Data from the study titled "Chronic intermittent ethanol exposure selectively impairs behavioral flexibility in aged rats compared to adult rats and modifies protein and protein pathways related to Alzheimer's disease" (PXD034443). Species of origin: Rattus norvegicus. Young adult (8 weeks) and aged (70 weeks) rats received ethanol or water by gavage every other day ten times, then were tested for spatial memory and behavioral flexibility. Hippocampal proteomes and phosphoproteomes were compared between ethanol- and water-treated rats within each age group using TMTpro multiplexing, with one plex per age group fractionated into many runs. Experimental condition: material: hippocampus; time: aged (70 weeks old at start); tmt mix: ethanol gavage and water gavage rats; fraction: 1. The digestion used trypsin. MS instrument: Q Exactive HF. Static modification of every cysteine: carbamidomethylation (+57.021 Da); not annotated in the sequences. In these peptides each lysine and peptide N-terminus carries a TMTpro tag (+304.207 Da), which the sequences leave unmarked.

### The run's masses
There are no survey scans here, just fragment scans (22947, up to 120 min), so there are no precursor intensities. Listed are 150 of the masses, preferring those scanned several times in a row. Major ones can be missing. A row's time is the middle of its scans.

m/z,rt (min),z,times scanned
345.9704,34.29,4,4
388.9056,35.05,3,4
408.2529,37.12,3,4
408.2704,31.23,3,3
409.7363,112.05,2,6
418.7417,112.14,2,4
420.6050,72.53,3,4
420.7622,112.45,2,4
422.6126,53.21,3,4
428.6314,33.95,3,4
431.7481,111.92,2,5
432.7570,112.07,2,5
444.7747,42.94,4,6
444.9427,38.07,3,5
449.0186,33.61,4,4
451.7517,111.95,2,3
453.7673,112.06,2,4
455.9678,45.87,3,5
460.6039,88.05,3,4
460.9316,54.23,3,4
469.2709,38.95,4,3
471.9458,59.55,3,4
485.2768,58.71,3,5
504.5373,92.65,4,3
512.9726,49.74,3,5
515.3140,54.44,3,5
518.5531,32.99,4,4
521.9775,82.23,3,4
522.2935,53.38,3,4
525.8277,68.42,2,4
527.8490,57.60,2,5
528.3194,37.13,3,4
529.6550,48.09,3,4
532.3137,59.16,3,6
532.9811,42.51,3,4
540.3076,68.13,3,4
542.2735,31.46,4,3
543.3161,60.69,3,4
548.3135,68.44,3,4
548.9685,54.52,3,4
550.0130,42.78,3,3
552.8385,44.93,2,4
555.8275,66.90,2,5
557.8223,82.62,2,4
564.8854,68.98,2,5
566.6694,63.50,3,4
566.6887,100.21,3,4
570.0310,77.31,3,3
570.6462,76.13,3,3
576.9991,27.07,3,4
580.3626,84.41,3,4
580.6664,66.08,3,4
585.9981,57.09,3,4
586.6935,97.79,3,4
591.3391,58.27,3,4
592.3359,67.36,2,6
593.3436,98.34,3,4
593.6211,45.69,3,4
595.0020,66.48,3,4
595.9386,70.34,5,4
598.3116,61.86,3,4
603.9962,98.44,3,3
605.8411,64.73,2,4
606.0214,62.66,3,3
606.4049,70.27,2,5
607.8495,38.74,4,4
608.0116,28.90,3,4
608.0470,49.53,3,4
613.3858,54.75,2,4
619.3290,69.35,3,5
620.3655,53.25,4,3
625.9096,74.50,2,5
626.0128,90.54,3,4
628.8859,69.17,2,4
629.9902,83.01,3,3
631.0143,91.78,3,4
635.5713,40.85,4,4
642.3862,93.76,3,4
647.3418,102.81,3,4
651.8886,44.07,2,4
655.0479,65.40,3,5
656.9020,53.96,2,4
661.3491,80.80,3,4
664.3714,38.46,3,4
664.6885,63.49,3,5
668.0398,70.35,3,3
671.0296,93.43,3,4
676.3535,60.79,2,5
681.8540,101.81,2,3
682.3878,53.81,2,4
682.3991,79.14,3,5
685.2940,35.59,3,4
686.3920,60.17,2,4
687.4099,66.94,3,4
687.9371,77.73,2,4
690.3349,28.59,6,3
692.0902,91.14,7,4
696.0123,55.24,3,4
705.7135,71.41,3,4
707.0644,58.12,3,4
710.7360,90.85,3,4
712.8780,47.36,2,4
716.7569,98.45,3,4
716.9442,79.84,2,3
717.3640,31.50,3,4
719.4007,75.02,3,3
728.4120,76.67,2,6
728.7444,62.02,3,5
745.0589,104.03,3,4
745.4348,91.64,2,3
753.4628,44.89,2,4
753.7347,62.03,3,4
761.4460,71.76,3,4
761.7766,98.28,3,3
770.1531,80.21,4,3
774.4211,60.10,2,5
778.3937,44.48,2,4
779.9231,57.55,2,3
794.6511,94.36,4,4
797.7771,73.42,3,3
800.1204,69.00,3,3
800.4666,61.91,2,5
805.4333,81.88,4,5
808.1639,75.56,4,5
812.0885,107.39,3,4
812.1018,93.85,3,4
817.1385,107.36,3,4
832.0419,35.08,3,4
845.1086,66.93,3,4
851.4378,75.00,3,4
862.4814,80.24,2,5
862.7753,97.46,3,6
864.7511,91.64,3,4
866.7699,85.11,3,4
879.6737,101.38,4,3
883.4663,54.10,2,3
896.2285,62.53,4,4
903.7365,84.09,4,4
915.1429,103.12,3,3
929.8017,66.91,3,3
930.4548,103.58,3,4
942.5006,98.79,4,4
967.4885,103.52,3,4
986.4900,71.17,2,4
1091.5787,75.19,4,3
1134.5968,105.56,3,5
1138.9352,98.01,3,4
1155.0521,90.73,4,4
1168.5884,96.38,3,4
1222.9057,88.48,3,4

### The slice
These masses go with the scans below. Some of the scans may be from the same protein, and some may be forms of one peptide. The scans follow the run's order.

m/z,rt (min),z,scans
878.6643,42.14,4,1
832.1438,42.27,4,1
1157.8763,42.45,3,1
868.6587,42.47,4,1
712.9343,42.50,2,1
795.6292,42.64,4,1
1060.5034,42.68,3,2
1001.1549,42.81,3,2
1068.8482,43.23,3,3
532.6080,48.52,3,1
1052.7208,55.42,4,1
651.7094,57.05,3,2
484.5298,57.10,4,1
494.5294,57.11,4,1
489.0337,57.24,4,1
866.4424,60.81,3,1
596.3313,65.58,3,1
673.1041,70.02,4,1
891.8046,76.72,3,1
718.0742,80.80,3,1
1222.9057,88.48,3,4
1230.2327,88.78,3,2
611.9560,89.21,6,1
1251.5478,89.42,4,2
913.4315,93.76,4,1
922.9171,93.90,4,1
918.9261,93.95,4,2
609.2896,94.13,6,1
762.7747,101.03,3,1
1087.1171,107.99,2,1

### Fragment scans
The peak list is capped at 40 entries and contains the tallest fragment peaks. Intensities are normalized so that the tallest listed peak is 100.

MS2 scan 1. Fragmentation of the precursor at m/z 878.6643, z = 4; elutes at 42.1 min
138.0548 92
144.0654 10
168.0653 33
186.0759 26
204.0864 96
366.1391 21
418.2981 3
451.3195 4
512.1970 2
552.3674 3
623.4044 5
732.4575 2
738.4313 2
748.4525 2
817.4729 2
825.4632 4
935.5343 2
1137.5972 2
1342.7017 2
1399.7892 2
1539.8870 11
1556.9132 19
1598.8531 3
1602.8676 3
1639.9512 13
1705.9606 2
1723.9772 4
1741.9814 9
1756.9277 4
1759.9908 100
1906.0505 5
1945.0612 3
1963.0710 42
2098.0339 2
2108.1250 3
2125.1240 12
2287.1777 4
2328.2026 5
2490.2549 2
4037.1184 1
Peak labels:
m/z 451.3195: y1 +K
m/z 552.3674: y2 +T
m/z 623.4044: y3 +A
m/z 738.4313: y4 +D
m/z 825.4632: y5 +S
m/z 418.2981: b1 +I
m/z 732.4575: b4 +TNV
m/z 138.0548: ox HexNAc fragment
m/z 144.0654: ox HexNAc fragment
m/z 168.0653: ox HexNAc-2H2O
m/z 186.0759: ox HexNAc-H2O
m/z 204.0864: ox HexNAc
m/z 366.1391: ox HexHexNAc
m/z 1556.9132: Y0
m/z 1759.9908: Y1
m/z 1963.0710: Y2
m/z 2125.1240: Y3
m/z 2287.1777: Y4
Assignment: ITNVSDATK, glycosylated (about 1955 Da of glycan, composition uncertain) [probable]

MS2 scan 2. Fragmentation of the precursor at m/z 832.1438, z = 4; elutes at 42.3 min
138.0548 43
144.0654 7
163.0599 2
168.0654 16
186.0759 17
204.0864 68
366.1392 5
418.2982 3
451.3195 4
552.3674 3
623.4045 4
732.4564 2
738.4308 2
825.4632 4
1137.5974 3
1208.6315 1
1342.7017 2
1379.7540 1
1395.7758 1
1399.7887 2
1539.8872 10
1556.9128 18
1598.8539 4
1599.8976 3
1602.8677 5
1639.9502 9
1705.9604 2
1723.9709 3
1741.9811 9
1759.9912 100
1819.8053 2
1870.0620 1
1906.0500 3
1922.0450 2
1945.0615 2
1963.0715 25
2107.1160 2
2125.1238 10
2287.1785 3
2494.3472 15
Peak labels:
m/z 451.3195: y1 +K
m/z 552.3674: y2 +T
m/z 623.4045: y3 +A
m/z 738.4308: y4 +D
m/z 825.4632: y5 +S
m/z 418.2982: b1 +I
m/z 732.4564: b4 +TNV
m/z 138.0548: ox HexNAc fragment
m/z 144.0654: ox HexNAc fragment
m/z 168.0654: ox HexNAc-2H2O
m/z 186.0759: ox HexNAc-H2O
m/z 204.0864: ox HexNAc
m/z 366.1392: ox HexHexNAc
m/z 1556.9128: Y0
m/z 1759.9912: Y1
m/z 1906.0500: Y1+Fuc
m/z 1963.0715: Y2
m/z 2125.1238: Y3
m/z 2287.1785: Y4
Assignment: ITN(+1768.64)VSDATK [probable]

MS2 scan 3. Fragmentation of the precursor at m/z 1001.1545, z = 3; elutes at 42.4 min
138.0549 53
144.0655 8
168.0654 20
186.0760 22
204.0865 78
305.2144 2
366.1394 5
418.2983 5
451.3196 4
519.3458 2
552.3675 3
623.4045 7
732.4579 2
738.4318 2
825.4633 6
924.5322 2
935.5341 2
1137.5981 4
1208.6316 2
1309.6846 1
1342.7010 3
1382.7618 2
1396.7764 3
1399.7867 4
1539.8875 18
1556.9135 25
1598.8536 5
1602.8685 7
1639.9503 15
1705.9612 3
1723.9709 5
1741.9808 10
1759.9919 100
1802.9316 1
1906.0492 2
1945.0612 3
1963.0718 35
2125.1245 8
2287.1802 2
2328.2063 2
Peak labels:
m/z 451.3196: y1 +K
m/z 552.3675: y2 +T
m/z 623.4045: y3 +A
m/z 738.4318: y4 +D
m/z 825.4633: y5 +S
m/z 924.5322: y6 +V
m/z 418.2983: b1 +I
m/z 519.3458: b2 +T
m/z 732.4579: b4 +NV
m/z 138.0549: ox HexNAc fragment
m/z 144.0655: ox HexNAc fragment
m/z 168.0654: ox HexNAc-2H2O
m/z 186.0760: ox HexNAc-H2O
m/z 204.0865: ox HexNAc
m/z 366.1394: ox HexHexNAc
m/z 1556.9135: Y0
m/z 1759.9919: Y1
m/z 1906.0492: Y1+Fuc
m/z 1963.0718: Y2
m/z 2125.1245: Y3
m/z 2287.1802: Y4
m/z 305.2144: intact tag
Assignment: ITN(+1444.53)VSDATK [probable]

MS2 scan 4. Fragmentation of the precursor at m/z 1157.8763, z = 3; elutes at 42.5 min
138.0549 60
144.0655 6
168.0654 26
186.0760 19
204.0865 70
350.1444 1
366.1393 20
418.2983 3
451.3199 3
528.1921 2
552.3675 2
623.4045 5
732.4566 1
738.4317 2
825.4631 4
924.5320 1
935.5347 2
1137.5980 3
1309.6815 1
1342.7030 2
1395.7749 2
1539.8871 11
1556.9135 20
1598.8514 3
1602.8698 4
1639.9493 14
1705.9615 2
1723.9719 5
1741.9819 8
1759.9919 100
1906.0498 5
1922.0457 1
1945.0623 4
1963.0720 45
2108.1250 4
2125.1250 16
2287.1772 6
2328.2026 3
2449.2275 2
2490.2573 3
Peak labels:
m/z 451.3199: y1 +K
m/z 552.3675: y2 +T
m/z 623.4045: y3 +A
m/z 738.4317: y4 +D
m/z 825.4631: y5 +S
m/z 924.5320: y6 +V
m/z 418.2983: b1 +I
m/z 732.4566: b4 +TNV
m/z 138.0549: ox HexNAc fragment
m/z 144.0655: ox HexNAc fragment
m/z 168.0654: ox HexNAc-2H2O
m/z 186.0760: ox HexNAc-H2O
m/z 204.0865: ox HexNAc
m/z 366.1393: ox HexHexNAc
m/z 528.1921: ox Hex2HexNAc
m/z 1556.9135: Y0
m/z 1759.9919: Y1
m/z 1906.0498: Y1+Fuc
m/z 1963.0720: Y2
m/z 2125.1250: Y3
m/z 2287.1772: Y4
m/z 2449.2275: Y5
Assignment: ITNVSDATK carrying about 1915 Da of N-glycan of unsettled composition [probable]

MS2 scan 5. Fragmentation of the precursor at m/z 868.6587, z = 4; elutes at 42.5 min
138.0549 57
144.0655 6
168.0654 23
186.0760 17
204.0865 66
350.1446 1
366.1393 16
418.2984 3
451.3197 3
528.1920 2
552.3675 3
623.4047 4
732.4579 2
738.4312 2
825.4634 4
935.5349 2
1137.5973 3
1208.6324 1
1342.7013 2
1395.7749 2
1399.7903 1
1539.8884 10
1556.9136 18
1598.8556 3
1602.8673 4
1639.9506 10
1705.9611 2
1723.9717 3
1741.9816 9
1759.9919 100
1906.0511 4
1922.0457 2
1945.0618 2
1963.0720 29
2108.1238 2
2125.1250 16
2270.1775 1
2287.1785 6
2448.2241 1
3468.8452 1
Peak labels:
m/z 451.3197: y1 +K
m/z 552.3675: y2 +T
m/z 623.4047: y3 +A
m/z 738.4312: y4 +D
m/z 825.4634: y5 +S
m/z 418.2984: b1 +I
m/z 732.4579: b4 +TNV
m/z 138.0549: ox HexNAc fragment
m/z 144.0655: ox HexNAc fragment
m/z 168.0654: ox HexNAc-2H2O
m/z 186.0760: ox HexNAc-H2O
m/z 204.0865: ox HexNAc
m/z 366.1393: ox HexHexNAc
m/z 528.1920: ox Hex2HexNAc
m/z 1556.9136: Y0
m/z 1759.9919: Y1
m/z 1906.0511: Y1+Fuc
m/z 1963.0720: Y2
m/z 2125.1250: Y3
m/z 2287.1785: Y4
Assignment: ITNVSDATK plus an N-glycan near 1915 Da; its composition is open [probable]

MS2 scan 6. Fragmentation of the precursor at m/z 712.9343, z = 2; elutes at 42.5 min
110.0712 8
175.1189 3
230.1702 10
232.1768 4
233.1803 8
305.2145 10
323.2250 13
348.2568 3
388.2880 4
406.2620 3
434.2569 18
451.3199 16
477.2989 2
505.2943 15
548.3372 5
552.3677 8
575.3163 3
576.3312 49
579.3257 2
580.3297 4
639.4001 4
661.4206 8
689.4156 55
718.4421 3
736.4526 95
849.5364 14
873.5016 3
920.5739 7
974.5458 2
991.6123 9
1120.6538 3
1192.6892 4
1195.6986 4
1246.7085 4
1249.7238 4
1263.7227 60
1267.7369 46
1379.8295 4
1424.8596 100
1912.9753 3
Peak labels:
m/z 451.3199: y1 +K
m/z 552.3677: y2 +T
m/z 639.4001: y3 +S
m/z 736.4526: y4 +P
m/z 849.5364: y5 +L
m/z 920.5739: y6 +A
m/z 991.6123: y7 +A
m/z 434.2569: b1 +E
m/z 505.2943: b2 +A
m/z 576.3312: b3 +A
m/z 689.4156: b4 +L
m/z 873.5016: b6 +PS
m/z 974.5458: b7 +T
m/z 718.4421: y4-H2O
m/z 406.2620: a1
m/z 477.2989: a2
m/z 548.3372: a3
m/z 661.4206: a4
m/z 1424.8596: parent
m/z 305.2145: intact tag
Assignment: EAALPSTK [secure]

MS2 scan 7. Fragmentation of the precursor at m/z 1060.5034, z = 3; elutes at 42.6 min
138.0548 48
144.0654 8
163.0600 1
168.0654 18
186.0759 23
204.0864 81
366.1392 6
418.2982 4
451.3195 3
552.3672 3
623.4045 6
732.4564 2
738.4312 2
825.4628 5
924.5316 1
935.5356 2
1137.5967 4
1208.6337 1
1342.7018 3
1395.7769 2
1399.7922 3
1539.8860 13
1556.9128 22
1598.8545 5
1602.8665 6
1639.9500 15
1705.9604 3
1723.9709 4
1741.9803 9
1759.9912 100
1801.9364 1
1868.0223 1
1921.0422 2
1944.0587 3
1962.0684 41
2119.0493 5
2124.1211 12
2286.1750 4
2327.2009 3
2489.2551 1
Peak labels:
m/z 451.3195: y1 +K
m/z 552.3672: y2 +T
m/z 623.4045: y3 +A
m/z 738.4312: y4 +D
m/z 825.4628: y5 +S
m/z 924.5316: y6 +V
m/z 418.2982: b1 +I
m/z 732.4564: b4 +TNV
m/z 138.0548: ox HexNAc fragment
m/z 144.0654: ox HexNAc fragment
m/z 168.0654: ox HexNAc-2H2O
m/z 186.0759: ox HexNAc-H2O
m/z 204.0864: ox HexNAc
m/z 366.1392: ox HexHexNAc
m/z 1556.9128: Y0
m/z 1759.9912: Y1
Assignment: ITN(+1622.58)VSDATK [probable]

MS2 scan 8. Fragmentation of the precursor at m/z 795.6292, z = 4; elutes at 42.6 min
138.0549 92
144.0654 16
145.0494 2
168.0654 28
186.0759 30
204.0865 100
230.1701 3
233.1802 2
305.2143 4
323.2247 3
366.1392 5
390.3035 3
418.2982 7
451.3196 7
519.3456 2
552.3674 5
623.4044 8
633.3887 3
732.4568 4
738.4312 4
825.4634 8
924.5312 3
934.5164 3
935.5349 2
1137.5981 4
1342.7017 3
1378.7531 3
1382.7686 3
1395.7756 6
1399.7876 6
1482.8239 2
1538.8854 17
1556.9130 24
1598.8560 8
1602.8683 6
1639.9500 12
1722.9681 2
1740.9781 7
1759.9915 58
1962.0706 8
Peak labels:
m/z 451.3196: y1 +K
m/z 552.3674: y2 +T
m/z 623.4044: y3 +A
m/z 738.4312: y4 +D
m/z 825.4634: y5 +S
m/z 924.5312: y6 +V
m/z 418.2982: b1 +I
m/z 519.3456: b2 +T
m/z 633.3887: b3 +N
m/z 732.4568: b4 +V
m/z 934.5164: b6 +SD
m/z 390.3035: a1
m/z 138.0549: ox HexNAc fragment
m/z 144.0654: ox HexNAc fragment
m/z 168.0654: ox HexNAc-2H2O
m/z 186.0759: ox HexNAc-H2O
m/z 204.0865: ox HexNAc
m/z 366.1392: ox HexHexNAc
m/z 1556.9130: Y0
m/z 1759.9915: Y1
m/z 305.2143: intact tag
Assignment: ITN(+1622.58)VSDATK [probable]

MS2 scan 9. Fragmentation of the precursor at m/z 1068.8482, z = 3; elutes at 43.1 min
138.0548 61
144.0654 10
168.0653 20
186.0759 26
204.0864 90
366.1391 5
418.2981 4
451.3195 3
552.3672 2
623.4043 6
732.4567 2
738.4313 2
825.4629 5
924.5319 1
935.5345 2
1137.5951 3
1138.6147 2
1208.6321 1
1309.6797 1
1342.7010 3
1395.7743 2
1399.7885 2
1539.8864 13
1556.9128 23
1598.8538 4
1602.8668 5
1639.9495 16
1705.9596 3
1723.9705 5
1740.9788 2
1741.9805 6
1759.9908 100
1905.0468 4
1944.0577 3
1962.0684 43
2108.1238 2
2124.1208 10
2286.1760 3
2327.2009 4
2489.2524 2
Peak labels:
m/z 451.3195: y1 +K
m/z 552.3672: y2 +T
m/z 623.4043: y3 +A
m/z 738.4313: y4 +D
m/z 825.4629: y5 +S
m/z 924.5319: y6 +V
m/z 418.2981: b1 +I
m/z 732.4567: b4 +TNV
m/z 138.0548: ox HexNAc fragment
m/z 144.0654: ox HexNAc fragment
m/z 168.0653: ox HexNAc-2H2O
m/z 186.0759: ox HexNAc-H2O
m/z 204.0864: ox HexNAc
m/z 366.1391: ox HexHexNAc
m/z 1556.9128: Y0
m/z 1759.9908: Y1
Assignment: ITNVSDATK plus an N-glycan near 1648 Da; its composition is open [probable]

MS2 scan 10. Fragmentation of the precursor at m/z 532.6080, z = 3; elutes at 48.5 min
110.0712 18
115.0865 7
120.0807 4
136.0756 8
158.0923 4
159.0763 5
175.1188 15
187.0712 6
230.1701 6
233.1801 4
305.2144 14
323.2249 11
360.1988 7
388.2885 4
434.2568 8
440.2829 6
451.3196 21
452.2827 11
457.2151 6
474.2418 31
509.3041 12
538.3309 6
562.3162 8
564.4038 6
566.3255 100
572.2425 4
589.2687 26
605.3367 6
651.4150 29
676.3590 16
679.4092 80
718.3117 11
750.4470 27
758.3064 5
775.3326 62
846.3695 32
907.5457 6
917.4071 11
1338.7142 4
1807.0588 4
Peak labels:
m/z 175.1188: y1 +R
m/z 360.1988: y3 +GQ
m/z 474.2418: y4 +N
m/z 589.2687: y5 +D
m/z 718.3117: y6 +E
m/z 775.3326: y7 +G
m/z 846.3695: y8 +A
m/z 917.4071: y9 +A
m/z 452.2827: b1 +F
m/z 509.3041: b2 +G
m/z 566.3255: b3 +G
m/z 679.4092: b4 +L
m/z 750.4470: b5 +A
m/z 158.0923: y1-NH3
m/z 457.2151: y4-NH3
m/z 572.2425: y5-NH3
m/z 758.3064: y7-NH3
m/z 538.3309: a3
m/z 651.4150: a4
m/z 159.0763: internal GE-CO
m/z 187.0712: internal GE
m/z 120.0807: Imm-F
m/z 305.2144: intact tag
Assignment: FGGLAAGEDNGQR [secure]

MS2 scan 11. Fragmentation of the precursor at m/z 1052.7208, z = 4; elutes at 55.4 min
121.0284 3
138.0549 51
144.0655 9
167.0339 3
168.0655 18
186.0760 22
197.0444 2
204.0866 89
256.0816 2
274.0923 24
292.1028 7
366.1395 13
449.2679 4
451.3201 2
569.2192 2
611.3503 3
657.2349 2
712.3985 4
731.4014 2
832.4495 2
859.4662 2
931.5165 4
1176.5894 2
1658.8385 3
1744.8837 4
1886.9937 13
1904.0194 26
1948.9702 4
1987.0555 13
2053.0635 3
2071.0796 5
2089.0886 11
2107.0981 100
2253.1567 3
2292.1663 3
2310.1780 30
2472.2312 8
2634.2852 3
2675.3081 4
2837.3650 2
Peak labels:
m/z 451.3201: y1 +K
m/z 611.3503: y2 +C
m/z 712.3985: y3 +T
m/z 859.4662: y4 +F
m/z 449.2679: b2 +GS
m/z 731.4014: b5 +PGQ
m/z 832.4495: b6 +T
m/z 931.5165: b7 +V
m/z 138.0549: ox HexNAc fragment
m/z 144.0655: ox HexNAc fragment
m/z 168.0655: ox HexNAc-2H2O
m/z 186.0760: ox HexNAc-H2O
m/z 204.0866: ox HexNAc
m/z 274.0923: ox NeuAc-H2O
m/z 292.1028: ox NeuAc
m/z 366.1395: ox HexHexNAc
m/z 657.2349: ox HexHexNAcNeuAc
m/z 1904.0194: Y0
m/z 2107.0981: Y1
m/z 2253.1567: Y1+Fuc
m/z 2310.1780: Y2
m/z 2472.2312: Y3
m/z 2634.2852: Y4
Assignment: GSPGQTVN(+2303.84)FTCK [probable]

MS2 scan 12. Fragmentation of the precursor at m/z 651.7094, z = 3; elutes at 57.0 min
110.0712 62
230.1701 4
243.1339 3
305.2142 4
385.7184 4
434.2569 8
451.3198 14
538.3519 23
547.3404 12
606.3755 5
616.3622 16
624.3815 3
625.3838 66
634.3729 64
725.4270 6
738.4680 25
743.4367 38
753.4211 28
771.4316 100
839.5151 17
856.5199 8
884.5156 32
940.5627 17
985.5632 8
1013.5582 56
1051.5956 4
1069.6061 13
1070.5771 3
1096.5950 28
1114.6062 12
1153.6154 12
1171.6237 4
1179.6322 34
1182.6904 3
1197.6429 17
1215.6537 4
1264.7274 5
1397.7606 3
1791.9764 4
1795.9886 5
Peak labels:
m/z 451.3198: y1 +K
m/z 538.3519: y2 +S
m/z 625.3838: y3 +S
m/z 738.4680: y4 +I
m/z 839.5151: y5 +T
m/z 940.5627: y6 +T
m/z 1069.6061: y7 +E
m/z 1182.6904: y8 +L
m/z 434.2569: b1 +E
m/z 547.3404: b2 +L
m/z 634.3729: b3 +S
m/z 771.4316: b4 +H
m/z 884.5156: b5 +L
m/z 1013.5582: b6 +E
m/z 1114.6062: b7 +T
m/z 1215.6537: b8 +T
m/z 1051.5956: y7-H2O
m/z 616.3622: b3-H2O
m/z 753.4211: b4-H2O
m/z 1096.5950: b7-H2O
m/z 1197.6429: b8-H2O
m/z 1397.7606: b10-H2O
m/z 606.3755: a3
m/z 743.4367: a4
m/z 856.5199: a5
m/z 985.5632: a6
m/z 243.1339: internal LE
m/z 110.0712: Imm-H
m/z 305.2142: intact tag
Assignment: ELSHLETTISSK [secure]

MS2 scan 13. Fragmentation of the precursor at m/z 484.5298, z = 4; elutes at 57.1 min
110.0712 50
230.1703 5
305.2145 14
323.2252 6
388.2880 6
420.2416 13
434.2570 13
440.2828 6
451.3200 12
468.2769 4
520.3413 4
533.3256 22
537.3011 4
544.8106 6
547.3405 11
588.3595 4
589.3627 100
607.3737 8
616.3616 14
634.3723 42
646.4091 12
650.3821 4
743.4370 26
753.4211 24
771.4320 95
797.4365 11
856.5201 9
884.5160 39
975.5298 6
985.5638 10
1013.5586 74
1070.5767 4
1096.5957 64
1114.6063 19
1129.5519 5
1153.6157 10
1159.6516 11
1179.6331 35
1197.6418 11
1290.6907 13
Against scan 12, this peptide measures about 18.02 Da lighter. Recurring here: scan 12's b1, b2, b3, b4, b5, b6, b7 and y1. Moved by the same mass: that scan's y2 to 520.3413, y3 to 607.3737.
Peak labels:
m/z 451.3200: y1 +K
m/z 520.3413: y2 +S(-18.01)
m/z 607.3737: y3 +S
m/z 434.2570: b1 +E
m/z 547.3405: b2 +L
m/z 634.3723: b3 +S
m/z 771.4320: b4 +H
m/z 884.5160: b5 +L
m/z 1013.5586: b6 +E
m/z 1114.6063: b7 +T
m/z 589.3627: y3-H2O
m/z 616.3616: b3-H2O
m/z 753.4211: b4-H2O
m/z 1096.5957: b7-H2O
m/z 1197.6418: b8-H2O
m/z 743.4370: a4
m/z 856.5201: a5
m/z 985.5638: a6
m/z 110.0712: Imm-H
m/z 305.2145: intact tag
Assignment: ELSHLETTISS(-18.01)K [favoured] / ELSHLETTIS(-18.01)SK [outside chance] / ELSHLETT(-18.01)ISSK [outside chance]
The doubt is over which residue is modified.

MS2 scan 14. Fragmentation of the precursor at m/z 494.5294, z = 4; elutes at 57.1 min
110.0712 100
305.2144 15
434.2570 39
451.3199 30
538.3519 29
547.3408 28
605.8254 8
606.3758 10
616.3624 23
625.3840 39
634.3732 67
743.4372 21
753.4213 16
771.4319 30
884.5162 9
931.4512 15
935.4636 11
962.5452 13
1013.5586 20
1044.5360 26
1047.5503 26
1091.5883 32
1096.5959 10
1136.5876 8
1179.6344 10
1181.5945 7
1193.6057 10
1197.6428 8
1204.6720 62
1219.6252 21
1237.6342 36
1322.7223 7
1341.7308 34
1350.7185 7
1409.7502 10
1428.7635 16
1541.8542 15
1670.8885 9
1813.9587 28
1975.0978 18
Peak labels: none
Assignment: not identified

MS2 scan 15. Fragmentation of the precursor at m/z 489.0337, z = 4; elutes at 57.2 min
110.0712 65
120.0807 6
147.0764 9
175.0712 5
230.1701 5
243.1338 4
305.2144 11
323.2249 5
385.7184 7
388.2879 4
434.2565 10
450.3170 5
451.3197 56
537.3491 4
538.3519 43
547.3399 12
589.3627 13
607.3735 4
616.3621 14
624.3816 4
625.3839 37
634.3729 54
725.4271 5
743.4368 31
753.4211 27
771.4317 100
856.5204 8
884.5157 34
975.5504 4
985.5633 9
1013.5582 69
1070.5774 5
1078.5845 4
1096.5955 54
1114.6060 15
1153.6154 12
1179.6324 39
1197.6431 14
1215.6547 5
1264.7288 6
Same neutral mass as scan 12, in a different charge state and at about the same time. Shared peaks include that scan's b4, b5, b6, b7, b8, y1, y2 and y3.
Peak labels:
m/z 451.3197: y1 +K
m/z 538.3519: y2 +S
m/z 625.3839: y3 +S
m/z 434.2565: b1 +E
m/z 547.3399: b2 +L
m/z 634.3729: b3 +S
m/z 771.4317: b4 +H
m/z 884.5157: b5 +L
m/z 1013.5582: b6 +E
m/z 1114.6060: b7 +T
m/z 1215.6547: b8 +T
m/z 607.3735: y3-H2O
m/z 616.3621: b3-H2O
m/z 753.4211: b4-H2O
m/z 1096.5955: b7-H2O
m/z 1197.6431: b8-H2O
m/z 743.4368: a4
m/z 856.5204: a5
m/z 985.5633: a6
m/z 147.0764: internal SS-CO
m/z 175.0712: internal SS
m/z 243.1338: internal LE
m/z 110.0712: Imm-H
m/z 305.2144: intact tag
Assignment: ELSHLETTISSK [secure]

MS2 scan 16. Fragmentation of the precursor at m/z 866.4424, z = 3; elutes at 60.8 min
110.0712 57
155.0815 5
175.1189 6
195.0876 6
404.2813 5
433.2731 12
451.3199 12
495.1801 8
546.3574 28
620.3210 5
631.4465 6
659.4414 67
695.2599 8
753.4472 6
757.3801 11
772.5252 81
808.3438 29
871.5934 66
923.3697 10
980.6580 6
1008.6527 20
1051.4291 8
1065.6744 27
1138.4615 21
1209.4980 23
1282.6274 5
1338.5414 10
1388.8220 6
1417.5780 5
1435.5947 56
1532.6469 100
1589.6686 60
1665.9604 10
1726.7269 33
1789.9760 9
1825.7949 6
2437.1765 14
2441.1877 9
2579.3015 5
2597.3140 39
Peak labels:
m/z 175.1189: y1 +R
m/z 495.1801: y3 +CC
m/z 695.2599: y5 +AE
m/z 808.3438: y6 +L
m/z 923.3697: y7 +D
m/z 1051.4291: y8 +Q
m/z 1138.4615: y9 +S
m/z 1209.4980: y10 +A
m/z 1338.5414: y11 +E
m/z 1435.5947: y12 +P
m/z 1532.6469: y13 +P
m/z 1589.6686: y14 +G
m/z 1726.7269: y15 +H
m/z 1825.7949: y16 +V
m/z 433.2731: b1 +Q
m/z 546.3574: b2 +L
m/z 659.4414: b3 +I
m/z 772.5252: b4 +I
m/z 871.5934: b5 +V
m/z 1008.6527: b6 +H
m/z 1065.6744: b7 +G
m/z 1388.8220: b10 +PPE
m/z 1789.9760: b14
m/z 1417.5780: y12-H2O
m/z 631.4465: a3
m/z 980.6580: a6
m/z 2597.3140: parent
m/z 155.0815: internal GP
m/z 195.0876: internal HG
m/z 110.0712: Imm-H
Assignment: QLIIVHGPPEASQDLAECCR [secure]

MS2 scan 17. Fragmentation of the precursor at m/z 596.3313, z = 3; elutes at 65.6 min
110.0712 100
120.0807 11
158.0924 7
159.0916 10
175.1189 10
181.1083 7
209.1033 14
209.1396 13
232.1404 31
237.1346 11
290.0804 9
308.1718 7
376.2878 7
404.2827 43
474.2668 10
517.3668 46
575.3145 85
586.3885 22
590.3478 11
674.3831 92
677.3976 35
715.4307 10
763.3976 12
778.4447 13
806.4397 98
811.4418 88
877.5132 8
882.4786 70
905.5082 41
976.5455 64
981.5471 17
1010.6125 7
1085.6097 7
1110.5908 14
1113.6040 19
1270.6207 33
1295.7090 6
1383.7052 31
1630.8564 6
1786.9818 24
Peak labels:
m/z 175.1189: y1 +R
m/z 232.1404: y2 +G
m/z 474.2668: y4 +LE
m/z 575.3145: y5 +T
m/z 674.3831: y6 +V
m/z 811.4418: y7 +H
m/z 882.4786: y8 +A
m/z 981.5471: y9 +V
m/z 1110.5908: y10 +E
m/z 1270.6207: y11 +C
m/z 1383.7052: y12 +I
m/z 404.2827: b1 +V
m/z 517.3668: b2 +I
m/z 677.3976: b3 +C
m/z 806.4397: b4 +E
m/z 905.5082: b5 +V
m/z 976.5455: b6 +A
m/z 1113.6040: b7 +H
m/z 158.0924: y1-NH3
m/z 1295.7090: b9-H2O
m/z 376.2878: a1
m/z 778.4447: a4
m/z 877.5132: a5
m/z 1085.6097: a7
m/z 1786.9818: parent
m/z 181.1083: internal AH-CO
m/z 209.1033: internal AH
m/z 209.1396: internal HV-CO
m/z 237.1346: internal HV
m/z 290.0804: internal CE
m/z 308.1718: internal VAH
m/z 110.0712: Imm-H
Assignment: VICEVAHVTLEGR [secure]

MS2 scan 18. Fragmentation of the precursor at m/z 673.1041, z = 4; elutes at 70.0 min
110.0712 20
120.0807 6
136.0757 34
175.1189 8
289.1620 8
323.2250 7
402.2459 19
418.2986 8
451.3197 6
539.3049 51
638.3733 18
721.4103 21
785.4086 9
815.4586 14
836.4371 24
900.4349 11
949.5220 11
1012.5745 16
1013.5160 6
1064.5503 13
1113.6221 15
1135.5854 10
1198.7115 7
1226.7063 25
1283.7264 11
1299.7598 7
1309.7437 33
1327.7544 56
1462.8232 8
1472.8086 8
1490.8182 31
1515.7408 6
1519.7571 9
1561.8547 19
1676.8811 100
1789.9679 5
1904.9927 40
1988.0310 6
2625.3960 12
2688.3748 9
Peak labels:
m/z 175.1189: y1 +R
m/z 289.1620: y2 +N
m/z 402.2459: y3 +L
m/z 539.3049: y4 +H
m/z 638.3733: y5 +V
m/z 785.4086: y6 +M(+15.99)
m/z 900.4349: y7 +D
m/z 1013.5160: y8 +L
m/z 418.2986: b1 +L
m/z 1012.5745: b6
m/z 1113.6221: b7 +T
m/z 1226.7063: b8 +L
m/z 1327.7544: b9 +T
m/z 1490.8182: b10 +Y
m/z 1561.8547: b11 +A
m/z 1676.8811: b12 +D
m/z 1789.9679: b13 +L
m/z 1904.9927: b14 +D
m/z 721.4103: y6-CH4SO
m/z 836.4371: y7-CH4SO
m/z 949.5220: y8-CH4SO
m/z 1064.5503: y9-CH4SO
m/z 1309.7437: b9-H2O
m/z 1472.8086: b10-H2O
m/z 1988.0310: b15-CH4SO
m/z 1135.5854: b17-H2O^2
m/z 1198.7115: a8
m/z 1299.7598: a9
m/z 1462.8232: a10
m/z 110.0712: Imm-H
m/z 136.0757: Imm-Y
Assignment: LPRPEDTLTYADLDM(+15.99)VHLNR [secure]

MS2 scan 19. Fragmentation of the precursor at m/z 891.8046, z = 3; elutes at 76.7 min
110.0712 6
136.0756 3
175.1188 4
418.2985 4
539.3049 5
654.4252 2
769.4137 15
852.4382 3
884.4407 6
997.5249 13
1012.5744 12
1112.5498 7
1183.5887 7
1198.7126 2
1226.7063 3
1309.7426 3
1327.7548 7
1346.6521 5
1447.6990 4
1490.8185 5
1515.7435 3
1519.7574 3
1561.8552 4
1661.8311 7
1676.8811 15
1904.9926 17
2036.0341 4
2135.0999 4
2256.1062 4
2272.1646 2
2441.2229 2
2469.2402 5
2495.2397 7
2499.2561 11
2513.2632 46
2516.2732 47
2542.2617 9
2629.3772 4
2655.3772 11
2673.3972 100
Compared with scan 18, the neutral mass is about 16.00 Da lighter. The peaks in common include scan 18's b8, b9, b10, b11, b12, b14, y1 and y4. Shifted by that mass: scan 18's y6 to 769.4137, y7 to 884.4407, y8 to 997.5249.
Peak labels:
m/z 175.1188: y1 +R
m/z 539.3049: y4 +HLN
m/z 769.4137: y6 +MV
m/z 884.4407: y7 +D
m/z 997.5249: y8 +L
m/z 1112.5498: y9 +D
m/z 1183.5887: y10 +A
m/z 1346.6521: y11 +Y
m/z 1447.6990: y12 +T
m/z 1661.8311: y14 +TL
m/z 2256.1062: y19
m/z 418.2985: b1 +L
m/z 1012.5744: b6
m/z 1226.7063: b8 +TL
m/z 1327.7548: b9 +T
m/z 1490.8185: b10 +Y
m/z 1561.8552: b11 +A
m/z 1676.8811: b12 +D
m/z 1904.9926: b14 +LD
m/z 2036.0341: b15 +M
m/z 2135.0999: b16 +V
m/z 2272.1646: b17 +H
m/z 654.4252: b3-NH3
m/z 1309.7426: b9-H2O
m/z 1198.7126: a8
m/z 2673.3972: parent
m/z 110.0712: Imm-H
m/z 136.0756: Imm-Y
Assignment: LPRPEDTLTYADLDMVHLNR [secure]

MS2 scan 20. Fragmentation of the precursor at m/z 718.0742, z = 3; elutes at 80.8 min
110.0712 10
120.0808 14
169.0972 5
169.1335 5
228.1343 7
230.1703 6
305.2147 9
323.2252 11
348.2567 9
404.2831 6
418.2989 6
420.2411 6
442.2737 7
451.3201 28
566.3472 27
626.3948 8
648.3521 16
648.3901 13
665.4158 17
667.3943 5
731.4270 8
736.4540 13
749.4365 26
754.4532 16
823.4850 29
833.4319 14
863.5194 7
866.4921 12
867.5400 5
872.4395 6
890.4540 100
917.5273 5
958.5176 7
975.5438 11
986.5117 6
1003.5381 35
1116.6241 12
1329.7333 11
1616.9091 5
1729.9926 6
Peak labels:
m/z 451.3201: y1 +K
m/z 566.3472: y2 +D
m/z 665.4158: y3 +V
m/z 736.4540: y4 +A
m/z 823.4850: y5 +S
m/z 420.2411: b1 +D
m/z 648.3521: b3 +ID
m/z 833.4319: b5 +AN
m/z 890.4540: b6 +G
m/z 1003.5381: b7 +I
m/z 1116.6241: b8 +L
m/z 1329.7333: b10 +NV
m/z 648.3901: y3-NH3
m/z 872.4395: b6-H2O
m/z 986.5117: b7-NH3
m/z 975.5438: a7
m/z 228.1343: internal LN
m/z 305.2147: intact tag
Assignment: DIDANGILNVSAVDK [secure]

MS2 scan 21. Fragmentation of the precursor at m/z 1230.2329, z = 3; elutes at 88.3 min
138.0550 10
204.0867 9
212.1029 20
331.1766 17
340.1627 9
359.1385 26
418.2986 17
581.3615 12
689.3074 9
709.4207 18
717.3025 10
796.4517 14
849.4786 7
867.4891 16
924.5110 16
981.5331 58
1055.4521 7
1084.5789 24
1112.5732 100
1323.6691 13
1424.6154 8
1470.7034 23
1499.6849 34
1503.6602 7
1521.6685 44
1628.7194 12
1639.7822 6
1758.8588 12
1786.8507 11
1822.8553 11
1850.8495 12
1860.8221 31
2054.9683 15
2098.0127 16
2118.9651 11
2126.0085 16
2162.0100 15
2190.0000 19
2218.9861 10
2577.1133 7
Peak labels:
m/z 1055.4521: y10
m/z 1424.6154: y15
m/z 1521.6685: y16 +P
m/z 1860.8221: y21
m/z 2218.9861: y25
m/z 2577.1133: y29
m/z 418.2986: b1 +L
m/z 581.3615: b2 +Y
m/z 709.4207: b3 +Q
m/z 796.4517: b4 +S
m/z 867.4891: b5 +A
m/z 924.5110: b6 +G
m/z 981.5331: b7 +G
m/z 1112.5732: b8 +M
m/z 1323.6691: b11 +PGG
m/z 1470.7034: b12 +M(+15.99)
m/z 1503.6602: y16-H2O
m/z 849.4786: b5-H2O
m/z 1084.5789: a8
m/z 212.1029: internal PGG
m/z 340.1627: internal PGGGA
m/z 359.1385: internal PGGM(+15.99)
Assignment: LYQSAGGMPGGM(+15.99)PGGFPGGGAPPSGGASSGPTIEEVD plus a sodium ion in place of a proton (+21.982 Da), site not determined [outside chance]

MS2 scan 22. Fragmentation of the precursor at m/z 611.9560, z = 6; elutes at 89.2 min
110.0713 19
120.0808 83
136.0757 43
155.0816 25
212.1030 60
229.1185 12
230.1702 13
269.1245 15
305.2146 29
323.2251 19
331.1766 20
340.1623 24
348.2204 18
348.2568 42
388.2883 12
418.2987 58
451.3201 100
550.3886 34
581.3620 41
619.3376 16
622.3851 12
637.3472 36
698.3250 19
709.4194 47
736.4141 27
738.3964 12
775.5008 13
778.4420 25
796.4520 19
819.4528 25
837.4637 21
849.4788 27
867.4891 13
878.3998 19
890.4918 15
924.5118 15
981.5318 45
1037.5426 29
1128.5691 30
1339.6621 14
Peak labels:
m/z 418.2987: b1 +L
m/z 581.3620: b2 +Y
m/z 709.4194: b3 +Q
m/z 796.4520: b4 +S
m/z 867.4891: b5 +A
m/z 924.5118: b6 +G
m/z 981.5318: b7 +G
m/z 1128.5691: b8 +M(+15.99)
m/z 1339.6621: b11 +PGG
m/z 778.4420: b4-H2O
m/z 849.4788: b5-H2O
m/z 155.0816: internal PG
m/z 212.1030: internal PGG
m/z 229.1185: internal EV
m/z 269.1245: internal PGGG
m/z 340.1623: internal PGGGA
m/z 120.0808: Imm-F
m/z 136.0757: Imm-Y
m/z 305.2146: intact tag
Assignment: LYQSAGGM(+15.99)PGGMPGGFPGGGAPPSGGASSGPTIEEVD [probable]

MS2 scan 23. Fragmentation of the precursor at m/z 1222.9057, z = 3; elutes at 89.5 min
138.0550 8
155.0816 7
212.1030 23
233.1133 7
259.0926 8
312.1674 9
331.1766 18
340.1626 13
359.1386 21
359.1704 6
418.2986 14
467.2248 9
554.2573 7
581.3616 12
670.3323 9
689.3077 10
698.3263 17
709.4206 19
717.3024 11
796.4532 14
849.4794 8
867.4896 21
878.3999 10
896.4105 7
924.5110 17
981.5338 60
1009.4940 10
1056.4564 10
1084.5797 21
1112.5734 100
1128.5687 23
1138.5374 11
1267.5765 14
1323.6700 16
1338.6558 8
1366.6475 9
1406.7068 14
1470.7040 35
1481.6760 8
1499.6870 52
Same neutral mass as scan 22, in a different charge state and at about the same time. A modification may sit on another residue here, which would move the fragments between the two sites. Shared peaks include scan 22's b1, b2, b3, b4, b5, b6 and b7.
Peak labels:
m/z 233.1133: y2 +VD
m/z 1499.6870: y16
m/z 418.2986: b1 +L
m/z 581.3616: b2 +Y
m/z 709.4206: b3 +Q
m/z 796.4532: b4 +S
m/z 867.4896: b5 +A
m/z 924.5110: b6 +G
m/z 981.5338: b7 +G
m/z 1112.5734: b8 +M
m/z 1323.6700: b11 +PGG
m/z 1470.7040: b12 +M(+15.99)
m/z 1481.6760: y16-H2O
m/z 849.4794: b5-H2O
m/z 1406.7068: b12-CH4SO
m/z 1084.5797: a8
m/z 155.0816: internal PG
m/z 212.1030: internal PGG
m/z 259.0926: internal EE
m/z 340.1626: internal PGGGA
m/z 359.1386: internal PGGM(+15.99)
m/z 359.1704: internal PGGF
m/z 467.2248: internal PPSGGA
Assignment: LYQSAGGMPGGM(+15.99)PGGFPGGGAPPSGGASSGPTIEEVD [probable]

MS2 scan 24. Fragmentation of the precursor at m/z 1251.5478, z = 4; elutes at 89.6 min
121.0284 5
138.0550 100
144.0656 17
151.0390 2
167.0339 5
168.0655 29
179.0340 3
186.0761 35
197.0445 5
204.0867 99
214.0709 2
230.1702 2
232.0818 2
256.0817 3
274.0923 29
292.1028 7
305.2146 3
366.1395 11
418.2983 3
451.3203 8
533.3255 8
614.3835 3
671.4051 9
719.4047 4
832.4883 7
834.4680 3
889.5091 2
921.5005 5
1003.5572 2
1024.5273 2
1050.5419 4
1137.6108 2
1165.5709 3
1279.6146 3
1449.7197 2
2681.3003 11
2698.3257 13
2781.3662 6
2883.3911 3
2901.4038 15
Peak labels: none
Assignment: no confident match

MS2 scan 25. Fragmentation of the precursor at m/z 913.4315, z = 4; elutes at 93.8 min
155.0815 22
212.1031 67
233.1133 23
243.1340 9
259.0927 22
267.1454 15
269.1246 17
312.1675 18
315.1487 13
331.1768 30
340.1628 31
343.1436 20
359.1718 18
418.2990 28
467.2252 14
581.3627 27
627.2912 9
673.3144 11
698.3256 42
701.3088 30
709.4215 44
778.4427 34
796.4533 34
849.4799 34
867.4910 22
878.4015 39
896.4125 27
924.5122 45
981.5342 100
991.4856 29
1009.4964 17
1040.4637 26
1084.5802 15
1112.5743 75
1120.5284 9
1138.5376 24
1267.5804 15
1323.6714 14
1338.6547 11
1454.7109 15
Relative to scan 22, the neutral mass is about 16.00 Da lighter. Recurring here: that scan's b1, b2, b3, b4, b5, b6 and b7. Moved by the same mass: scan 22's b8 to 1112.5743, b11 to 1323.6714.
Peak labels:
m/z 233.1133: y2 +VD
m/z 418.2990: b1 +L
m/z 581.3627: b2 +Y
m/z 709.4215: b3 +Q
m/z 796.4533: b4 +S
m/z 867.4910: b5 +A
m/z 924.5122: b6 +G
m/z 981.5342: b7 +G
m/z 1112.5743: b8 +M
m/z 1323.6714: b11 +PGG
m/z 1454.7109: b12 +M
m/z 778.4427: b4-H2O
m/z 849.4799: b5-H2O
m/z 1084.5802: a8
m/z 155.0815: internal PG
m/z 212.1031: internal PGG
m/z 243.1340: internal IE
m/z 259.0927: internal EE
m/z 269.1246: internal PGGG
m/z 340.1628: internal PGGGA
m/z 343.1436: internal GGMP
m/z 359.1718: internal PGGF
m/z 467.2252: internal PPSGGA
Assignment: LYQSAGGMPGGMPGGFPGGGAPPSGGASSGPTIEEVD [probable]

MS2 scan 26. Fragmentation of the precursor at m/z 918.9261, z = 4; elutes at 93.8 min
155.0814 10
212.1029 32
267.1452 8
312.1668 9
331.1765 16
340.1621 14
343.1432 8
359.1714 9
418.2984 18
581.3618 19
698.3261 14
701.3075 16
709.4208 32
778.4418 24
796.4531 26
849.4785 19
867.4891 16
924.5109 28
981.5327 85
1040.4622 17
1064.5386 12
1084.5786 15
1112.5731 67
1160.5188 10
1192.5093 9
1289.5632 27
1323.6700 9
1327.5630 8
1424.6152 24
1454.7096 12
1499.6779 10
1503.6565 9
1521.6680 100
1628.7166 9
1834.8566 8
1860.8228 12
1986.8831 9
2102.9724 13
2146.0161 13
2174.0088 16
Peak labels:
m/z 1327.5630: y14
m/z 1424.6152: y15 +P
m/z 1521.6680: y16 +P
m/z 1860.8228: y21
m/z 418.2984: b1 +L
m/z 581.3618: b2 +Y
m/z 709.4208: b3 +Q
m/z 796.4531: b4 +S
m/z 867.4891: b5 +A
m/z 924.5109: b6 +G
m/z 981.5327: b7 +G
m/z 1112.5731: b8 +M
m/z 1323.6700: b11 +PGG
m/z 1454.7096: b12 +M
m/z 1503.6565: y16-H2O
m/z 778.4418: b4-H2O
m/z 849.4785: b5-H2O
m/z 1084.5786: a8
m/z 155.0814: internal PG
m/z 212.1029: internal PGG
m/z 340.1621: internal PGGGA
m/z 343.1432: internal GGMP
m/z 359.1714: internal PGGF
Assignment: LYQSAGGMPGGMPGGFPGGGAPPSGGASSGPTIEEVD with a sodium ion in place of a proton (+21.982 Da); the site is not settled [uncertain]

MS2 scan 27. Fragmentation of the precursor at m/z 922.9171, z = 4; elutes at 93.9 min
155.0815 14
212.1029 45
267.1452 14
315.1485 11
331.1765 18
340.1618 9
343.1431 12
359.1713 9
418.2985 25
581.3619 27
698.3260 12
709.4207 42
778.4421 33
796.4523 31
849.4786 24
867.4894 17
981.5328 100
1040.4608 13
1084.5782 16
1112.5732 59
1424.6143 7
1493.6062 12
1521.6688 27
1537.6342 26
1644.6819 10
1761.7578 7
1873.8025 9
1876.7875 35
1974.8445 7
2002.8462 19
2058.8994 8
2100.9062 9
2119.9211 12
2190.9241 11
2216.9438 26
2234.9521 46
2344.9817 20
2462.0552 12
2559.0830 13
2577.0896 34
Peak labels:
m/z 1537.6342: y16
m/z 1876.7875: y21
m/z 2234.9521: y25
m/z 2577.0896: y29
m/z 418.2985: b1 +L
m/z 581.3619: b2 +Y
m/z 709.4207: b3 +Q
m/z 796.4523: b4 +S
m/z 867.4894: b5 +A
m/z 981.5328: b7 +GG
m/z 1112.5732: b8 +M
m/z 2216.9438: y25-H2O
m/z 2559.0830: y29-H2O
m/z 778.4421: b4-H2O
m/z 849.4786: b5-H2O
m/z 1084.5782: a8
m/z 155.0815: internal PG
m/z 212.1029: internal PGG
m/z 340.1618: internal PGGGA
m/z 343.1431: internal GGMP
m/z 359.1713: internal PGGF
Assignment: LYQSAGGMPGGMPGGFPGGGAPPSGGASSGPTIEEVD, carrying a calcium ion in place of two protons (+37.947 Da) at an undetermined site [uncertain]

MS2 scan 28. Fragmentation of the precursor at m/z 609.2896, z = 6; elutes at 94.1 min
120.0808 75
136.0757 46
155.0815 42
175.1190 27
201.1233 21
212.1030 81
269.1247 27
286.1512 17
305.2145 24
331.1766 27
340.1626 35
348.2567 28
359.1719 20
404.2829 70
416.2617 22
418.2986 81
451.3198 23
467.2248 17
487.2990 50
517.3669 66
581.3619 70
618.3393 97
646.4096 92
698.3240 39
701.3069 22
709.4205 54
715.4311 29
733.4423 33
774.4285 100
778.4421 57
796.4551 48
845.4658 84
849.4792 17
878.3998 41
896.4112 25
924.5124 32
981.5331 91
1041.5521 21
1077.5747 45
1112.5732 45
Same neutral mass as scan 25, at another charge and at about the same time. Recurring here: that scan's b1, b2, b3, b4, b6, b7 and b8.
Peak labels:
m/z 418.2986: b1 +L
m/z 581.3619: b2 +Y
m/z 709.4205: b3 +Q
m/z 796.4551: b4 +S
m/z 924.5124: b6 +AG
m/z 981.5331: b7 +G
m/z 1112.5732: b8 +M
m/z 778.4421: b4-H2O
m/z 849.4792: b5-H2O
m/z 212.1030: internal PGG
m/z 269.1247: internal PGGG
m/z 340.1626: internal PGGGA
m/z 359.1719: internal PGGF
m/z 467.2248: internal PPSGGA
m/z 120.0808: Imm-F
m/z 136.0757: Imm-Y
m/z 305.2145: intact tag
Assignment: LYQSAGGMPGGMPGGFPGGGAPPSGGASSGPTIEEVD [uncertain]

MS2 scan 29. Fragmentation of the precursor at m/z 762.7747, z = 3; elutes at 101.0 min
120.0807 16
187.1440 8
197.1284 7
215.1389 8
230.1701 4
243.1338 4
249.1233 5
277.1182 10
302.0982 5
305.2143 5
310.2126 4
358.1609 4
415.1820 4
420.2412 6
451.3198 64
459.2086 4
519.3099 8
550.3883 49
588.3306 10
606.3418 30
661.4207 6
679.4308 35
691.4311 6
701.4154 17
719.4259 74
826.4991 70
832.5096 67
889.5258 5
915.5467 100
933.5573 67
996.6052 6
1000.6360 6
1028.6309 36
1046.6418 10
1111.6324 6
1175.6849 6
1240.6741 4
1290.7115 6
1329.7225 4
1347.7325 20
Peak labels:
m/z 451.3198: y1 +K
m/z 550.3883: y2 +V
m/z 679.4308: y3 +E
m/z 826.4991: y4 +F
m/z 996.6052: y6 +GI
m/z 1111.6324: y7 +D
m/z 1240.6741: y8 +E
m/z 420.2412: b1 +D
m/z 519.3099: b2 +V
m/z 606.3418: b3 +S
m/z 719.4259: b4 +I
m/z 832.5096: b5 +L
m/z 933.5573: b6 +T
m/z 1046.6418: b7 +I
m/z 1175.6849: b8 +E
m/z 1290.7115: b9 +D
m/z 1347.7325: b10 +G
m/z 661.4207: y3-H2O
m/z 588.3306: b3-H2O
m/z 701.4154: b4-H2O
m/z 915.5467: b6-H2O
m/z 1028.6309: b7-H2O
m/z 1329.7225: b10-H2O
m/z 691.4311: a4
m/z 187.1440: internal LT-CO
m/z 197.1284: internal LT-H2O
m/z 215.1389: internal LT
m/z 243.1338: internal IE
m/z 249.1233: internal FE-CO
m/z 277.1182: internal FE
m/z 302.0982: internal EDG
m/z 358.1609: internal IED
m/z 415.1820: internal IEDG
m/z 459.2086: internal TIED
m/z 120.0807: Imm-F
m/z 305.2143: intact tag
Assignment: DVSILTIEDGIFEVK [secure]

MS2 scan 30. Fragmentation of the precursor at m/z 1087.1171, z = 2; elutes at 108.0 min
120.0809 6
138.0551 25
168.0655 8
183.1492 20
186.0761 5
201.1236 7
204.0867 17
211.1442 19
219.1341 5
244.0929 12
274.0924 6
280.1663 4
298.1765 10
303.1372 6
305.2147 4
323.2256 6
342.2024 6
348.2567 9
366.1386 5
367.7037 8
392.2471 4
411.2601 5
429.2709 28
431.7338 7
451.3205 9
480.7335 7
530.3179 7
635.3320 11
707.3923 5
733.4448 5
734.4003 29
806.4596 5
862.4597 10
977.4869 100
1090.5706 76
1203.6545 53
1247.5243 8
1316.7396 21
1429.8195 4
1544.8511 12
Peak labels:
m/z 219.1341: y2 +SL
m/z 429.2709: y4 +PL
m/z 530.3179: y5 +T
m/z 392.2471: b1 +S
m/z 635.3320: b3 +EN
m/z 734.4003: b4 +V
m/z 862.4597: b5 +Q
m/z 977.4869: b6 +D
m/z 1090.5706: b7 +L
m/z 1203.6545: b8 +L
m/z 1316.7396: b9 +L
m/z 1429.8195: b10 +L
m/z 1544.8511: b11 +D
m/z 201.1236: y2-H2O
m/z 411.2601: y4-H2O
m/z 183.1492: internal PL-CO
m/z 211.1442: internal PL
m/z 244.0929: internal EN
m/z 280.1663: internal VTP-H2O
m/z 298.1765: internal VTP
m/z 342.2024: internal DLL
m/z 305.2147: intact tag
Assignment: SENVQDLLLLDVTPLSL [secure]

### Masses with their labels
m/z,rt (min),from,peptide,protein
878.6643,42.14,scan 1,"ITNVSDATK with an N-glycan of about 1955 Da, composition not settled",Sirpa
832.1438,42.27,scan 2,ITN(+1768.64)VSDATK,Sirpa
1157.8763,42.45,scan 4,ITNVSDATK carrying about 1915 Da of N-glycan of unsettled composition,Sirpa
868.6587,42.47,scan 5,ITNVSDATK carrying about 1915 Da of N-glycan of unsettled composition,Sirpa
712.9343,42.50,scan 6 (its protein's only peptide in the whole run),EAALPSTK,Fip1l1 (rests on one peptide)
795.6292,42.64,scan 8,ITN(+1622.58)VSDATK,Sirpa
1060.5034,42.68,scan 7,ITN(+1622.58)VSDATK,Sirpa
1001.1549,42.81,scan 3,ITN(+1444.53)VSDATK,Sirpa
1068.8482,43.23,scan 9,ITNVSDATK plus an N-glycan near 1648 Da; its composition is open,Sirpa
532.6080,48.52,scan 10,FGGLAAGEDNGQR,Agps
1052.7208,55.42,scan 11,GSPGQTVN(+2303.84)FTCK,Sirpa
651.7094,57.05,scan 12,ELSHLETTISSK,Sirpa
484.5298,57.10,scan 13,ELSHLETTISS(-18.01)K (site uncertain),Sirpa
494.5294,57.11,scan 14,not assigned,-
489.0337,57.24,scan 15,ELSHLETTISSK,Sirpa
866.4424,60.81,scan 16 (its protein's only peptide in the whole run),QLIIVHGPPEASQDLAECCR,Cpsf2 (rests on one peptide)
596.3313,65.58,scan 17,VICEVAHVTLEGR,Sirpa
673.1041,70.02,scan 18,LPRPEDTLTYADLDM(+15.99)VHLNR,Sirpa
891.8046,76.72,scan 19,LPRPEDTLTYADLDMVHLNR,Sirpa
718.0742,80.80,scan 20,DIDANGILNVSAVDK,Hspa8
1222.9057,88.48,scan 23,LYQSAGGMPGGM(+15.99)PGGFPGGGAPPSGGASSGPTIEEVD,Hspa8
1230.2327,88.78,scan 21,LYQSAGGMPGGM(+15.99)PGGFPGGGAPPSGGASSGPTIEEVD with a sodium ion in place of a proton (+21.982 Da); the site is not settled (only a guess),"Hspa8, if the peptide is right"
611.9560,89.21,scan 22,LYQSAGGM(+15.99)PGGMPGGFPGGGAPPSGGASSGPTIEEVD,Hspa8
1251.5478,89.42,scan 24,not assigned,-
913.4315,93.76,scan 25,LYQSAGGMPGGMPGGFPGGGAPPSGGASSGPTIEEVD,Hspa8
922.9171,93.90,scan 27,LYQSAGGMPGGMPGGFPGGGAPPSGGASSGPTIEEVD + a calcium ion in place of two protons (+37.947 Da) (site open) (only a guess),"Hspa8, if the peptide is right"
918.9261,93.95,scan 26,"LYQSAGGMPGGMPGGFPGGGAPPSGGASSGPTIEEVD and a sodium ion in place of a proton (+21.982 Da), position not fixed by the fragments (only a guess)","Hspa8, if the peptide is right"
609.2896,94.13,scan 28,LYQSAGGMPGGMPGGFPGGGAPPSGGASSGPTIEEVD (uncertain),"Hspa8, if the peptide is right"
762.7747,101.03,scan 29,DVSILTIEDGIFEVK,Hspa8 (or a close relative)
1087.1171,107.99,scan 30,SENVQDLLLLDVTPLSL,Hspa8 (or a close relative)

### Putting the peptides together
- Scans 1, 2, 3, 4, 5, 7, 8, 9, 11, 12, 13, 15, 17, 18 and 19: 5 peptides of Tyrosine-protein phosphatase non-receptor type substrate 1 (Sirpa, P97710). These scans cover residues 91-99, 162-173, 192-203, 227-239 and 468-487 of its 509 residues.
- Scans 20, 22, 23, 25, 29 and 30: 4 peptides of Heat shock cognate 71 kDa protein (Hspa8, P63018). These scans cover residues 206-220, 385-401, 479-493 and 610-646 of its 646 residues. 2 of the peptides could also come from a close relative. Scans 21, 26, 27 and 28 may belong here too.